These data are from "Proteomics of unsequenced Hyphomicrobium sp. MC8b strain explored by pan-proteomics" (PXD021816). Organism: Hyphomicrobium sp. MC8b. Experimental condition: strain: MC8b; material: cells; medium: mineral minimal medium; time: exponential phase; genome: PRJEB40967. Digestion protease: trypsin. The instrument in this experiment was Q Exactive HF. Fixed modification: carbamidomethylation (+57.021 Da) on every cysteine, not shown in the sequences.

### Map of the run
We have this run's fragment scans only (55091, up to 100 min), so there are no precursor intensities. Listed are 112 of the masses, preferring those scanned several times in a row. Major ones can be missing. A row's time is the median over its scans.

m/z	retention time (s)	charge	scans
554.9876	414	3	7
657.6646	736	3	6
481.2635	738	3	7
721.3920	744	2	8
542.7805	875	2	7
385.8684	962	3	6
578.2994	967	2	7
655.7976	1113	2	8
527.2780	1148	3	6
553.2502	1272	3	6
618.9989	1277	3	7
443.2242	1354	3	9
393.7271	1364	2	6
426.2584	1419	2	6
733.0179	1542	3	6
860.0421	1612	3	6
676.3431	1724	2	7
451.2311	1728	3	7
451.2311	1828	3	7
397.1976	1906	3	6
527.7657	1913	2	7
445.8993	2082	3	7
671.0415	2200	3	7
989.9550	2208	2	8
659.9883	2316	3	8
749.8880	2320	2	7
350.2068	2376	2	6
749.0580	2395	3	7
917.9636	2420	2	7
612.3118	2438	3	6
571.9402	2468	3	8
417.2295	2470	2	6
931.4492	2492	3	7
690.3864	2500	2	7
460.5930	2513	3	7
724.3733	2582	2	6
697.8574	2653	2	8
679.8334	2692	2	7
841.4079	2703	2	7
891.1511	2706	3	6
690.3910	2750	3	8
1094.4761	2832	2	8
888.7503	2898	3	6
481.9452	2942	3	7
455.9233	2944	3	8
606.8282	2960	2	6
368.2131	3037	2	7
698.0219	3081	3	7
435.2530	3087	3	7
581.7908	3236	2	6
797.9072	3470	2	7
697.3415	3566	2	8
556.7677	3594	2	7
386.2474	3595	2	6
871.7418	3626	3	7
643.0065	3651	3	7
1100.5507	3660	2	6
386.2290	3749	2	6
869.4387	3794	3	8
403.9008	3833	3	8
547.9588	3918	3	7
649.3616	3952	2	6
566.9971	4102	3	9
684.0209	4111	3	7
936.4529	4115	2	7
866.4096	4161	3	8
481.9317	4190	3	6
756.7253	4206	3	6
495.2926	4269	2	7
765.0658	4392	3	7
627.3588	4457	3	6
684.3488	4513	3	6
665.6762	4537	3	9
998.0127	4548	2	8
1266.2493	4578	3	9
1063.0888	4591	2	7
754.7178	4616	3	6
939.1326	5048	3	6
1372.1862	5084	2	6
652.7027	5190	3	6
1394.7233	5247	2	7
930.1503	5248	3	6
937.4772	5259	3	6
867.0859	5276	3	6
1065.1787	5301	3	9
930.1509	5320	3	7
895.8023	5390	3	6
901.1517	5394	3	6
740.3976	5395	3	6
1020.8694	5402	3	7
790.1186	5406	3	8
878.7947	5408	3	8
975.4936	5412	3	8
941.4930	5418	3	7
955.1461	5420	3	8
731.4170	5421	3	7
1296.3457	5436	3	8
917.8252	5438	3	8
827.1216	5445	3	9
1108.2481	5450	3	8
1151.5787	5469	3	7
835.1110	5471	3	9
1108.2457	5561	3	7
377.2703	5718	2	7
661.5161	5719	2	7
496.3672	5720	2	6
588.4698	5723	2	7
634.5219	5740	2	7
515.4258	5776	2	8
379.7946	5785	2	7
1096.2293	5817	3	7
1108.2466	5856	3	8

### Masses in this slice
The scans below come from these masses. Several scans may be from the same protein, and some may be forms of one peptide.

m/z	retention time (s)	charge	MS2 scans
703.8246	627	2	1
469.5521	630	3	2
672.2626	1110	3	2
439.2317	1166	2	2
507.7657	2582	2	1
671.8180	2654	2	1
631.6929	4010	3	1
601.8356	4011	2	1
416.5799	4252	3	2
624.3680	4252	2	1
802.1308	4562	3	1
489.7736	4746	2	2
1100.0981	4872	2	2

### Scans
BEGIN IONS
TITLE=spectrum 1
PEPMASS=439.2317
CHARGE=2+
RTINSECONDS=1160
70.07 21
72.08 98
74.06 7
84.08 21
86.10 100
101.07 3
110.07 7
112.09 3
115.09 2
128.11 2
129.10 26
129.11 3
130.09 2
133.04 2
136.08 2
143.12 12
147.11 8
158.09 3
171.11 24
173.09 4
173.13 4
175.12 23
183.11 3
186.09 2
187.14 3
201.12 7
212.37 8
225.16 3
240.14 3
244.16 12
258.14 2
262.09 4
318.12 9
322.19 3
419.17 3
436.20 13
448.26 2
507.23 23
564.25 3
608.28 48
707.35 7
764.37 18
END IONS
Matched peaks: Imm-V = 72.08, Imm-T = 74.06, Imm-L/I = 86.10, Imm-R-NH3 = 112.09, Imm-R = 129.11, Imm-C(cam) = 133.04, a2 = 143.12, y1-NH3 = 158.09, b2 = 171.11, internal-TA = 173.09, internal-VT-CO = 173.13, y1 = 175.12, internal-VT-H2O = 183.11, internal-VT = 201.12, internal-GVT-H2O = 240.14, internal-GVT = 258.14, internal-TC = 262.09, y2-NH3 = 318.12, y3-NH3 = 419.17, y3 = 436.20, y4 = 507.23, y5 = 608.28, y6 = 707.35, y7 = 764.37
Putative peptide: LGVTATCR, confident
From: cysteine desulfurase (SAMN04488557_0947, A0A1I7N0K4, Hyphomicrobium facile)

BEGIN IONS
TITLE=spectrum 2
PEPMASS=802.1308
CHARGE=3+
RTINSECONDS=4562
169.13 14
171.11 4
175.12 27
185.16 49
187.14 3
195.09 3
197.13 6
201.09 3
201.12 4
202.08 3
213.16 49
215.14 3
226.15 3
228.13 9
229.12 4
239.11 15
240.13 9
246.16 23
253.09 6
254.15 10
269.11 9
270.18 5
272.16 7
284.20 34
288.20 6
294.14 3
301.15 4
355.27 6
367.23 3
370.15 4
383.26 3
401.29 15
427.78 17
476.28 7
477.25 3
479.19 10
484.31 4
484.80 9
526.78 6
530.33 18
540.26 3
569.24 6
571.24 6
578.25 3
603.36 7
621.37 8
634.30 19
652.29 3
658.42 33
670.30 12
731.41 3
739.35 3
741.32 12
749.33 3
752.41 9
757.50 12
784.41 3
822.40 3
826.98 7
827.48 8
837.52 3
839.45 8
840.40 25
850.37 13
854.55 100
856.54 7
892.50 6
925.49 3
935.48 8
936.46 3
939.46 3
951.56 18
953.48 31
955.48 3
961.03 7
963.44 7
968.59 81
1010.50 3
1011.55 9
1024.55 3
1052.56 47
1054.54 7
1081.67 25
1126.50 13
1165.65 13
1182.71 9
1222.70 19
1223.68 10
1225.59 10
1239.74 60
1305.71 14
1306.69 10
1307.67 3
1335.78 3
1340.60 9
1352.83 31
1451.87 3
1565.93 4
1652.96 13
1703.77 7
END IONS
Matched peaks: internal-PV-CO = 169.13, internal-VA = 171.11, y1 = 175.12, a2 = 185.16, internal-TI-CO = 187.14, internal-PV = 197.13, internal-VT = 201.12, internal-SN = 202.08, b2 = 213.16, internal-TI = 215.14, internal-IN = 228.13, internal-TH = 239.11, internal-AVT-H2O = 254.15, internal-HM = 269.11, internal-AVT = 272.16, b3 = 284.20, y2 = 288.20, internal-SNV = 301.15, a4 = 355.27, internal-THM = 370.15, b4 = 383.26, y3 = 401.29, y7++ = 427.78, y8-NH3++ = 476.28, b9++ = 477.25, b5 = 484.31, y8++ = 484.80, b10++ = 526.78, y4 = 530.33, b6-H2O = 603.36, b6 = 621.37, y5 = 658.42, y20+++ = 731.41, b7 = 752.41, y6 = 757.50, y15++ = 826.98, y15++ iso1 = 827.48, y7-NH3 = 837.52, b8 = 839.45, y7 = 854.55, y16++ = 892.50, a9 = 925.49, b9-H2O = 935.48, b9-NH3 = 936.46, y8-NH3 = 951.56, b9 = 953.48, y17++ = 961.03, y8 = 968.59, y18++ = 1011.55, b10 = 1052.56, y9 = 1081.67, b11 = 1165.65, y10 = 1182.71, y11-NH3 = 1222.70, y11 = 1239.74, b13-H2O = 1305.71, b13-NH3 = 1306.69, y12-NH3 = 1335.78, y12 = 1352.83, y13 = 1451.87, y14 = 1565.93, y15 = 1652.96
Putative peptide: LVAVTHMSNVLGTINPVKEIIR, confident
From: cysteine desulfurase (SAMN04488557_0947, A0A1I7N0K4, Hyphomicrobium facile)

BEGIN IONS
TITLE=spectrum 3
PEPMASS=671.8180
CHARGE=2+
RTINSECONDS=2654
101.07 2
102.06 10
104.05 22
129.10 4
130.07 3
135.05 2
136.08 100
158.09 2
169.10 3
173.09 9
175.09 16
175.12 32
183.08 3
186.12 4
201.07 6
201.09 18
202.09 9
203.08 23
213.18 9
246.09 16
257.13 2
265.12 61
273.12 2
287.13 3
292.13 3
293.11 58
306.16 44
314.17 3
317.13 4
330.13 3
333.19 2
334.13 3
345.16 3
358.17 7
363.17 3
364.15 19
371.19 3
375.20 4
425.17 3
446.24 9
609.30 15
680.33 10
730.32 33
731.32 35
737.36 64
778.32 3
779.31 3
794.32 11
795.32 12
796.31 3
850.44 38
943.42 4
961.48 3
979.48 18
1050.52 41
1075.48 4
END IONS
Matched peaks: Imm-E = 102.06, Imm-Y = 136.08, y1-NH3 = 158.09, internal-EA-CO = 173.09, y1 = 175.12, internal-EA-H2O = 183.08, internal-EA = 201.09, a2 = 265.12, y2-NH3 = 287.13, internal-GAY = 292.13, b2 = 293.11, internal-AEL = 314.17, internal-EAE = 330.13, y3-NH3 = 358.17, internal-GAYA = 363.17, b3 = 364.15, y3 = 375.20, y4 = 446.24, y5 = 609.30, y6 = 680.33, y7 = 737.36, y8 = 850.44, y9-H2O = 961.48, y9 = 979.48, y10 = 1050.52
Putative peptide: YEAELGAYAAER, confident
From: cysteine desulfurase (SAMN04488557_0947, A0A1I7N0K4, Hyphomicrobium facile)

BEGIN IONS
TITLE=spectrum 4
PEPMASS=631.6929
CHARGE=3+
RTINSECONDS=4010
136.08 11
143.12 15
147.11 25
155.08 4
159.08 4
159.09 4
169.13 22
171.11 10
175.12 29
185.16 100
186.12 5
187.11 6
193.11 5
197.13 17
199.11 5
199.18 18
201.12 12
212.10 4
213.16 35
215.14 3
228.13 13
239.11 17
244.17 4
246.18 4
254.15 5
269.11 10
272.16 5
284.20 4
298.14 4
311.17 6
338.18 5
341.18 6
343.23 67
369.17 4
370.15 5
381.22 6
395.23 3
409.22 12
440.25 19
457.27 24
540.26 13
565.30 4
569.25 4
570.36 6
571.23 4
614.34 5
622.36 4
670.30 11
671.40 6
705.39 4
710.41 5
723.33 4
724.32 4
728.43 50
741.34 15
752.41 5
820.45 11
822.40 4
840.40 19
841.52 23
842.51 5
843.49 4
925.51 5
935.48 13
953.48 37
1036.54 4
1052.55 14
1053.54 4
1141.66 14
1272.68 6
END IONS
Relative to scan 2, the neutral mass is about 511.31 Da lighter. The peaks in common include that scan's b2, b3, b7, b9 and b10. Moved by the same mass: scan 2's y5 to 147.11 (y1 here), y6 to 246.18 (y2 here), y7 to 343.23 (y3 here), y8 to 457.27 (y4 here), y9 to 570.36 (y5 here).
Matched peaks: internal-VA-CO = 143.12, y1 = 147.11, internal-GT = 159.08, internal-PV-CO = 169.13, internal-VA = 171.11, a2 = 185.16, internal-PV = 197.13, internal-VT = 201.12, internal-NP = 212.10, b2 = 213.16, internal-TI = 215.14, internal-IN = 228.13, internal-TH = 239.11, y2 = 246.18, internal-AVT-H2O = 254.15, internal-HM = 269.11, internal-AVT = 272.16, b3 = 284.20, internal-NPV = 311.17, internal-VTH = 338.18, y3 = 343.23, internal-THM = 370.15, internal-AVTH = 409.22, y4-NH3 = 440.25, y4 = 457.27, y5 = 570.36, y6 = 671.40, y13++ = 705.39, y7-H2O = 710.41, y7 = 728.43, b7 = 752.41, y8 = 841.52, b9-H2O = 935.48, b9 = 953.48, b10 = 1052.55, y11 = 1141.66, y12 = 1272.68
Putative peptide: LVAVTHMSNVLGTINPVK, confident
From: cysteine desulfurase (SAMN04488557_0947, A0A1I7N0K4, Hyphomicrobium facile)

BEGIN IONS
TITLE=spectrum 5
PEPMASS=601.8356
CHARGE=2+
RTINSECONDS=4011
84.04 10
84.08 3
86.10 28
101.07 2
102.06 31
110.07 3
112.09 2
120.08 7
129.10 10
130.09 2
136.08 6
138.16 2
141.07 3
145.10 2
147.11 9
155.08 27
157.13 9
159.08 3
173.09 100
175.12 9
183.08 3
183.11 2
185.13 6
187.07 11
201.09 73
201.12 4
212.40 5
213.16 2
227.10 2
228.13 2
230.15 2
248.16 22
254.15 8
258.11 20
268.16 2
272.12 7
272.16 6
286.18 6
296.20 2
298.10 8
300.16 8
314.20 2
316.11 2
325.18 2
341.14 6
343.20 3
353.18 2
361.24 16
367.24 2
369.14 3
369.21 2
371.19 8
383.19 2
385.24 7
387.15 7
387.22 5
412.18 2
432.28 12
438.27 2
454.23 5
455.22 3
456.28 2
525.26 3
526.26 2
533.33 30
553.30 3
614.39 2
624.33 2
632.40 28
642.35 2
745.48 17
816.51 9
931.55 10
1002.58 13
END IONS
Matched peaks: Imm-E-H2O = 84.04, Imm-K-NH3 = 84.08, Imm-L/I = 86.10, Imm-E = 102.06, y1-H2O = 129.10, y1-NH3 = 130.09, y1 = 147.11, internal-AL-CO = 157.13, internal-AD-CO = 159.08, a2 = 173.09, b2-H2O = 183.08, internal-AL = 185.13, internal-AD = 187.07, b2 = 201.09, internal-LV = 213.16, y2-H2O = 230.15, y2 = 248.16, internal-VTA-H2O = 254.15, internal-ADA = 258.11, internal-TAL-H2O = 268.16, b3 = 272.12, internal-VTA = 272.16, internal-TAL = 286.18, internal-EAD-H2O = 298.10, internal-DAL = 300.16, internal-EAD = 316.11, y3 = 361.24, b4-H2O = 369.14, internal-ADAL = 371.19, internal-ALVT = 385.24, b4 = 387.15, internal-TALT = 387.22, y4 = 432.28, y5 = 533.33, y6 = 632.40, y7 = 745.48, y8 = 816.51, y9 = 931.55, y10 = 1002.58
Putative peptide: AEADALVTALTK, confident
From: a variant or close relative of cysteine desulfurase (SAMN04488557_0947, A0A1I7N0K4, Hyphomicrobium facile)

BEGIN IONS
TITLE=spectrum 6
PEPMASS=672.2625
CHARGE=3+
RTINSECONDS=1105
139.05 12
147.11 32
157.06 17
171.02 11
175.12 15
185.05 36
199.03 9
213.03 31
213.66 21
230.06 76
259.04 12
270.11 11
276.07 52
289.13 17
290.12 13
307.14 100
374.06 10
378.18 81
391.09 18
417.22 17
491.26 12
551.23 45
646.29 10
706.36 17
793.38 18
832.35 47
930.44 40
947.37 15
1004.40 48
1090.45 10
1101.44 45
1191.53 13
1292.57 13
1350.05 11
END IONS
Matched peaks: no assignments
Putative peptide: unknown

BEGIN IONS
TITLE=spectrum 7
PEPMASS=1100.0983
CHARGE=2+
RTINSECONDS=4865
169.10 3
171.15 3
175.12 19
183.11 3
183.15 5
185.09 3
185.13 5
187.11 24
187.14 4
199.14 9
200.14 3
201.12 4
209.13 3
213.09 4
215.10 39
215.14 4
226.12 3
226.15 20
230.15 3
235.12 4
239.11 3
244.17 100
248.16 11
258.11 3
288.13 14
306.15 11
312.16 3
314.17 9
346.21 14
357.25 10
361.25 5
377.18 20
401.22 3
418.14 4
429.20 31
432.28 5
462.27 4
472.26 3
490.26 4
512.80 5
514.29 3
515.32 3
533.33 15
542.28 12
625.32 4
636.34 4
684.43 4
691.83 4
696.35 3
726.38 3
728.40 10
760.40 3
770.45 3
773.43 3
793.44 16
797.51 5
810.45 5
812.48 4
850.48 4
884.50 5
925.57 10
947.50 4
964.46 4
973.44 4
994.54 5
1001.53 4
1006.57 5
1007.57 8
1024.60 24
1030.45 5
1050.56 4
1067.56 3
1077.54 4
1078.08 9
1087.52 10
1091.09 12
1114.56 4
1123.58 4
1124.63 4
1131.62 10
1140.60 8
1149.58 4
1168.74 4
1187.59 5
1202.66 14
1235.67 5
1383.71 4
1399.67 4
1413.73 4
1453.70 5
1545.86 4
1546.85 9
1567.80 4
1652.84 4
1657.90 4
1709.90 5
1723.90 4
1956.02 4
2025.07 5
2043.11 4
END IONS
Matched peaks: y2-H2O = 230.15, y2 = 248.16, b3-H2O = 288.13, b3 = 306.15, y3 = 361.25, b4 = 377.18, y4 = 432.28, a5 = 462.27, b5-H2O = 472.26, b5 = 490.26, y5-H2O = 515.32, y5 = 533.33, b12-H2O++ = 625.32, b13++ = 691.83, y15++ = 773.43, b10 = 1067.56, p-NH3++ = 1091.09, y11 = 1131.62, y12 = 1202.66, b14 = 1453.70, y15 = 1545.86
Putative peptide: ASFALYNTKAEADALVTALTK selected as M+1, probable
From: a variant or close relative of cysteine desulfurase (SAMN04488557_0947, A0A1I7N0K4, Hyphomicrobium facile)
Looks chimeric with: VVFIATANMLDTIPGPLRDR, charge 2, m/z 1100.10; its peaks: y1 = 175.12, b2 = 199.14, b3 = 346.21, y7 = 810.45, b9 = 947.50, b19 = 2025.07

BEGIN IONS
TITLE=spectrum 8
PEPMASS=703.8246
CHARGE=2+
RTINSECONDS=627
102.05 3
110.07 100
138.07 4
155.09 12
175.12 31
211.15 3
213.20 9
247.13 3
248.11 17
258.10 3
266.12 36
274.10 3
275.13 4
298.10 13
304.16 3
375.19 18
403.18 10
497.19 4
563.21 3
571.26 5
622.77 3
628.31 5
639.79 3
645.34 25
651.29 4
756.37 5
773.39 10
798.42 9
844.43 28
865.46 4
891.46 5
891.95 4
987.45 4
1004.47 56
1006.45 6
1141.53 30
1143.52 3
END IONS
Matched peaks: Imm-E = 102.05, Imm-H = 110.07, y1 = 175.12, internal-PL = 211.15, internal-HH-CO = 247.13, b3-H2O = 248.11, b3 = 266.12, internal-HH = 275.13, internal-HC = 298.10, y2 = 304.16, a4 = 375.19, b4 = 403.18, internal-HCAQ = 497.19, b5 = 563.21, y9++ = 571.26, y5-NH3 = 628.31, y10++ = 639.79, y5 = 645.34, y6-NH3 = 756.37, y6 = 773.39, y7 = 844.43, y8-NH3 = 987.45, y8 = 1004.47, y9 = 1141.53
Putative peptide: AGHHCAQPLMER, confident
From: cysteine desulfurase (SAMN04488557_0947, A0A1I7N0K4, Hyphomicrobium facile)

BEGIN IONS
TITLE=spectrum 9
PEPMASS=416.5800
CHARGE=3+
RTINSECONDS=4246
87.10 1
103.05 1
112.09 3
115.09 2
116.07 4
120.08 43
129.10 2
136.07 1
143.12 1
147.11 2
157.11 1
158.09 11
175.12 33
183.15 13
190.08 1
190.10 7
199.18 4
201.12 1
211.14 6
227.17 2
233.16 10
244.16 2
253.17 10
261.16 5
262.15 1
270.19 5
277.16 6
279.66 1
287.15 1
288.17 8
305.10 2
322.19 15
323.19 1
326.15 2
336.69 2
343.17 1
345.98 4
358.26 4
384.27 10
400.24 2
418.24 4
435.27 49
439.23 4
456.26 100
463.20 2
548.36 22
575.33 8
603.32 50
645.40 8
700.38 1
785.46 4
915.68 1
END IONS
Matched peaks: Imm-R-NH3 = 112.09, Imm-F = 120.08, y1-H2O = 157.11, y1-NH3 = 158.09, y1 = 175.12, internal-PI-CO = 183.15, internal-IL-CO = 199.18, internal-PI = 211.14, internal-IL = 227.17, internal-LF-CO = 233.16, b2-NH3 = 253.17, internal-LF = 261.16, b2 = 270.19, y2 = 322.19, internal-RAD = 343.17, y3-NH3 = 418.24, y3 = 435.27, b4-NH3 = 439.23, b4 = 456.26, y4 = 548.36, a5 = 575.33, b5 = 603.32, y5 = 645.40, b6 = 700.38
Putative peptide: IRADFPILFR, confident
From: cysteine desulfurase (SAMN04488557_0947, A0A1I7N0K4, Hyphomicrobium facile)

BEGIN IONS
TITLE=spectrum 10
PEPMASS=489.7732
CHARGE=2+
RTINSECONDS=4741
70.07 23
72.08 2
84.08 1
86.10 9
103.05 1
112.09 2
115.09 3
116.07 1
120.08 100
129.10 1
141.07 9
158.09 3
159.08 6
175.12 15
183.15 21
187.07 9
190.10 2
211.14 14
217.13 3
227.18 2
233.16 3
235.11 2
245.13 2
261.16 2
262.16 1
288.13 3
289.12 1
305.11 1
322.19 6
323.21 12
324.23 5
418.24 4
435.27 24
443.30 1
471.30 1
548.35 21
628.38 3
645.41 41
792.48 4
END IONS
Against scan 9, this peptide measures about 269.19 Da lighter. Shared peaks include scan 9's y1, y2, y3, y4 and y5. Shifted by that mass: that scan's b4 to 187.07 (b2 here).
Matched peaks: Imm-P = 70.07, Imm-L/I = 86.10, Imm-R-NH3 = 112.09, Imm-F = 120.08, y1-NH3 = 158.09, a2 = 159.08, y1 = 175.12, internal-PI-CO = 183.15, b2 = 187.07, internal-PI = 211.14, internal-FP-CO = 217.13, internal-IL = 227.18, internal-LF-CO = 233.16, internal-FP = 245.13, internal-LF = 261.16, y2 = 322.19, y5++ = 323.21, internal-PIL = 324.23, y3-NH3 = 418.24, y3 = 435.27, internal-FPIL = 471.30, y4 = 548.35, y5-NH3 = 628.38, y5 = 645.41, y6 = 792.48
Putative peptide: ADFPILFR, confident
From: cysteine desulfurase (SAMN04488557_0947, A0A1I7N0K4, Hyphomicrobium facile)

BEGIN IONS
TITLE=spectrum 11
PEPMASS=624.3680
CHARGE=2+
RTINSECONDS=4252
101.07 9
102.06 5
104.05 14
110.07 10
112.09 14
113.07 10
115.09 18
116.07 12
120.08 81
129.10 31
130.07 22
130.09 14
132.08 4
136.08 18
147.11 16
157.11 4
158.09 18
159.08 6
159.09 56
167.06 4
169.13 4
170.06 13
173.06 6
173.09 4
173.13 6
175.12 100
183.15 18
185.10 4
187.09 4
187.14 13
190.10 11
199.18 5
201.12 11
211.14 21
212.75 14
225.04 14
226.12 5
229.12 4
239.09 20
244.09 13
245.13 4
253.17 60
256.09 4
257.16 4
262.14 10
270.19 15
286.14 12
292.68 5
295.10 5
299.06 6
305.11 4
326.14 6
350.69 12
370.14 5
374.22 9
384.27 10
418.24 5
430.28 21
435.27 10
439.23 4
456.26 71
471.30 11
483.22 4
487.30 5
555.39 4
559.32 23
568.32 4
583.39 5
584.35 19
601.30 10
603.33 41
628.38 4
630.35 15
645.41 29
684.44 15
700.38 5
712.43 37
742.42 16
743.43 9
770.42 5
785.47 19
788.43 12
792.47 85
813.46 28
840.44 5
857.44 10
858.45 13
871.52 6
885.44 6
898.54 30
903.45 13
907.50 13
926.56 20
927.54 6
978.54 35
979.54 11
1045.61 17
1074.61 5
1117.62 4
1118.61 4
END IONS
Same neutral mass as scan 9, in a different charge state and at about the same time. Shared peaks include that scan's b2, b4, b5, b6, y1, y3 and y5.
Matched peaks: Imm-R-NH3 = 112.09, Imm-F = 120.08, y1-H2O = 157.11, y1-NH3 = 158.09, y1 = 175.12, internal-PI-CO = 183.15, internal-PI = 211.14, internal-FP = 245.13, b2-NH3 = 253.17, b2 = 270.19, b6++ = 350.69, y3-NH3 = 418.24, y3 = 435.27, b4-NH3 = 439.23, b4 = 456.26, internal-FPIL = 471.30, y9-NH3++ = 559.32, b5 = 603.33, y5-NH3 = 628.38, y5 = 645.41, b6 = 700.38, a7 = 785.47, y6 = 792.47, b7 = 813.46, y7 = 907.50, b8 = 926.56, y8 = 978.54, y9-NH3 = 1117.62
Putative peptide: IRADFPILFR, confident
From: cysteine desulfurase (SAMN04488557_0947, A0A1I7N0K4, Hyphomicrobium facile)

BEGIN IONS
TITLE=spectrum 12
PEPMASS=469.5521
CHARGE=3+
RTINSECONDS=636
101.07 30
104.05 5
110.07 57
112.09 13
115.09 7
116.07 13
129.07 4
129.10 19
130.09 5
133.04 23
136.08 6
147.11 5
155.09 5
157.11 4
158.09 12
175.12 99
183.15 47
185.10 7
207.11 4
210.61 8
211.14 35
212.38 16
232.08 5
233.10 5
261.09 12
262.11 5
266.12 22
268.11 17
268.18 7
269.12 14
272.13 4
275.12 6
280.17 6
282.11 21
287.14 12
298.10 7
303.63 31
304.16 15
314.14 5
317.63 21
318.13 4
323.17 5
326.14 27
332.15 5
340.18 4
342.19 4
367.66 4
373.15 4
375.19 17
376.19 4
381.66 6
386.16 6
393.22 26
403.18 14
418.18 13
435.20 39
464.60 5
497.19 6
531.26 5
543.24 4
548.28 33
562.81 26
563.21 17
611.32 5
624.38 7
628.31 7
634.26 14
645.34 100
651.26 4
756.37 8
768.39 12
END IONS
Same neutral mass as scan 8, in a different charge state and at about the same time. The peaks in common include that scan's b3, b4, b5, y1, y2 and y5.
Matched peaks: a2 = 101.07, Imm-M = 104.05, Imm-H = 110.07, Imm-R-NH3 = 112.09, b2 = 129.07, Imm-C(cam) = 133.04, y1-H2O = 157.11, y1-NH3 = 158.09, y1 = 175.12, internal-PL-CO = 183.15, internal-PL = 211.14, internal-CA = 232.08, internal-ME-CO = 233.10, internal-ME = 261.09, b3 = 266.12, internal-HH = 275.12, b5++ = 282.11, y2-NH3 = 287.14, internal-HC = 298.10, y2 = 304.16, b6++ = 317.63, y5++ = 323.17, internal-GHH = 332.15, b7-NH3++ = 373.15, a4 = 375.19, b7++ = 381.66, b4 = 403.18, y3-NH3 = 418.18, y3 = 435.20, internal-HCAQ = 497.19, y4-NH3 = 531.26, b10-H2O++ = 543.24, y4 = 548.28, b5 = 563.21, y5-NH3 = 628.31, b6 = 634.26, y5 = 645.34, y6-NH3 = 756.37
Putative peptide: AGHHCAQPLMER, confident
From: cysteine desulfurase (SAMN04488557_0947, A0A1I7N0K4, Hyphomicrobium facile)

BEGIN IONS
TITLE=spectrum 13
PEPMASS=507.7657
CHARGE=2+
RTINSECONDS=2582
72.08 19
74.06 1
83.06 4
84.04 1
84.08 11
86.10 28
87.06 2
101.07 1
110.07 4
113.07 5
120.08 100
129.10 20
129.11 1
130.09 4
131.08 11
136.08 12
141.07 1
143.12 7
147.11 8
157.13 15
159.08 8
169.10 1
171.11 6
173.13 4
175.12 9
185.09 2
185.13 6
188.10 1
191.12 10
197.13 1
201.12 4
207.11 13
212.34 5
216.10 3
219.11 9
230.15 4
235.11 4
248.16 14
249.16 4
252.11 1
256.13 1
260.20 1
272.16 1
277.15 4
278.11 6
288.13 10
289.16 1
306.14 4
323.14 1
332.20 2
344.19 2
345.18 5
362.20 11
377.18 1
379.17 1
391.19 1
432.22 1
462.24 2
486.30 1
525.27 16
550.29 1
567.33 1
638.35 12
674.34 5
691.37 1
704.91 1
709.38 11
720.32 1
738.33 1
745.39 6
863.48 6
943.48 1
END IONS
Matched peaks: Imm-T = 74.06, Imm-K-NH3 = 84.08, Imm-L/I = 86.10, Imm-N = 87.06, Imm-F = 120.08, y1-H2O = 129.10, y1-NH3 = 130.09, a2 = 131.08, Imm-Y = 136.08, b2-H2O = 141.07, y1 = 147.11, internal-AL-CO = 157.13, b2 = 159.08, internal-AL = 185.13, internal-NT-CO = 188.10, internal-FA-CO = 191.12, internal-SF-CO = 207.11, internal-NT = 216.10, internal-FA = 219.11, y2-H2O = 230.15, internal-SF = 235.11, y2 = 248.16, internal-LY-CO = 249.16, internal-LY = 277.15, internal-YN = 278.11, b3-H2O = 288.13, b3 = 306.14, internal-FAL = 332.20, y3-H2O = 344.19, y3-NH3 = 345.18, y3 = 362.20, b4 = 377.18, internal-LYN = 391.19, internal-ALYN = 462.24, y4 = 525.27, y5 = 638.35, y6-H2O = 691.37, y6 = 709.38, y8 = 943.48
Putative peptide: ASFALYNTK, confident
From: cysteine desulfurase (SAMN04488557_0947, A0A1I7N0K4, Hyphomicrobium facile)

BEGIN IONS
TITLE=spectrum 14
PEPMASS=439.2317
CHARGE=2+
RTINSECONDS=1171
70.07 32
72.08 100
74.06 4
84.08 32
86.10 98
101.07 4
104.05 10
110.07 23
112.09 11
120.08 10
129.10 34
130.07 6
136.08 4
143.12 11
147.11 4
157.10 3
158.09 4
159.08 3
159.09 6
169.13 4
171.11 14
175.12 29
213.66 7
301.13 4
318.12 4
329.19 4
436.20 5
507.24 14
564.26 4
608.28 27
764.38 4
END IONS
Same precursor as scan 1 and at about the same time. The peaks in common include scan 1's b2, y1, y3, y4, y5 and y7.
Matched peaks: Imm-V = 72.08, Imm-T = 74.06, Imm-L/I = 86.10, Imm-R-NH3 = 112.09, internal-GV-CO = 129.10, a2 = 143.12, internal-GV = 157.10, y1-NH3 = 158.09, b2 = 171.11, y1 = 175.12, y2-NH3 = 318.12, y3 = 436.20, y4 = 507.24, y5 = 608.28, y7 = 764.38
Putative peptide: LGVTATCR, confident
From: cysteine desulfurase (SAMN04488557_0947, A0A1I7N0K4, Hyphomicrobium facile)

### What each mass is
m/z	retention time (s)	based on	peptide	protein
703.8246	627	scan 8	AGHHCAQPLMER	cysteine desulfurase (A0A1I7N0K4)
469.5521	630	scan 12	AGHHCAQPLMER	cysteine desulfurase (A0A1I7N0K4)
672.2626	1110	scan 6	no label	-
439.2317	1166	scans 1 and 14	LGVTATCR	cysteine desulfurase (A0A1I7N0K4)
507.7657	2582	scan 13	ASFALYNTK	cysteine desulfurase (A0A1I7N0K4)
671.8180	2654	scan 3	YEAELGAYAAER	cysteine desulfurase (A0A1I7N0K4)
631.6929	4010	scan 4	LVAVTHMSNVLGTINPVK	cysteine desulfurase (A0A1I7N0K4)
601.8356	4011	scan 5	AEADALVTALTK	a variant or close relative of cysteine desulfurase (A0A1I7N0K4)
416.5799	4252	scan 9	IRADFPILFR	cysteine desulfurase (A0A1I7N0K4)
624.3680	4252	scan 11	IRADFPILFR	cysteine desulfurase (A0A1I7N0K4)
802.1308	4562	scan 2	LVAVTHMSNVLGTINPVKEIIR	cysteine desulfurase (A0A1I7N0K4)
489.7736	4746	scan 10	ADFPILFR	cysteine desulfurase (A0A1I7N0K4)
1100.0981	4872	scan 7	ASFALYNTKAEADALVTALTK selected as M+1	a variant or close relative of cysteine desulfurase (A0A1I7N0K4)

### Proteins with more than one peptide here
- Scans 1, 2, 3, 4, 5, 7, 8, 9, 10, 11, 12, 13 and 14: 10 peptides of cysteine desulfurase (SAMN04488557_0947, A0A1I7N0K4, Hyphomicrobium facile) or of its close relatives.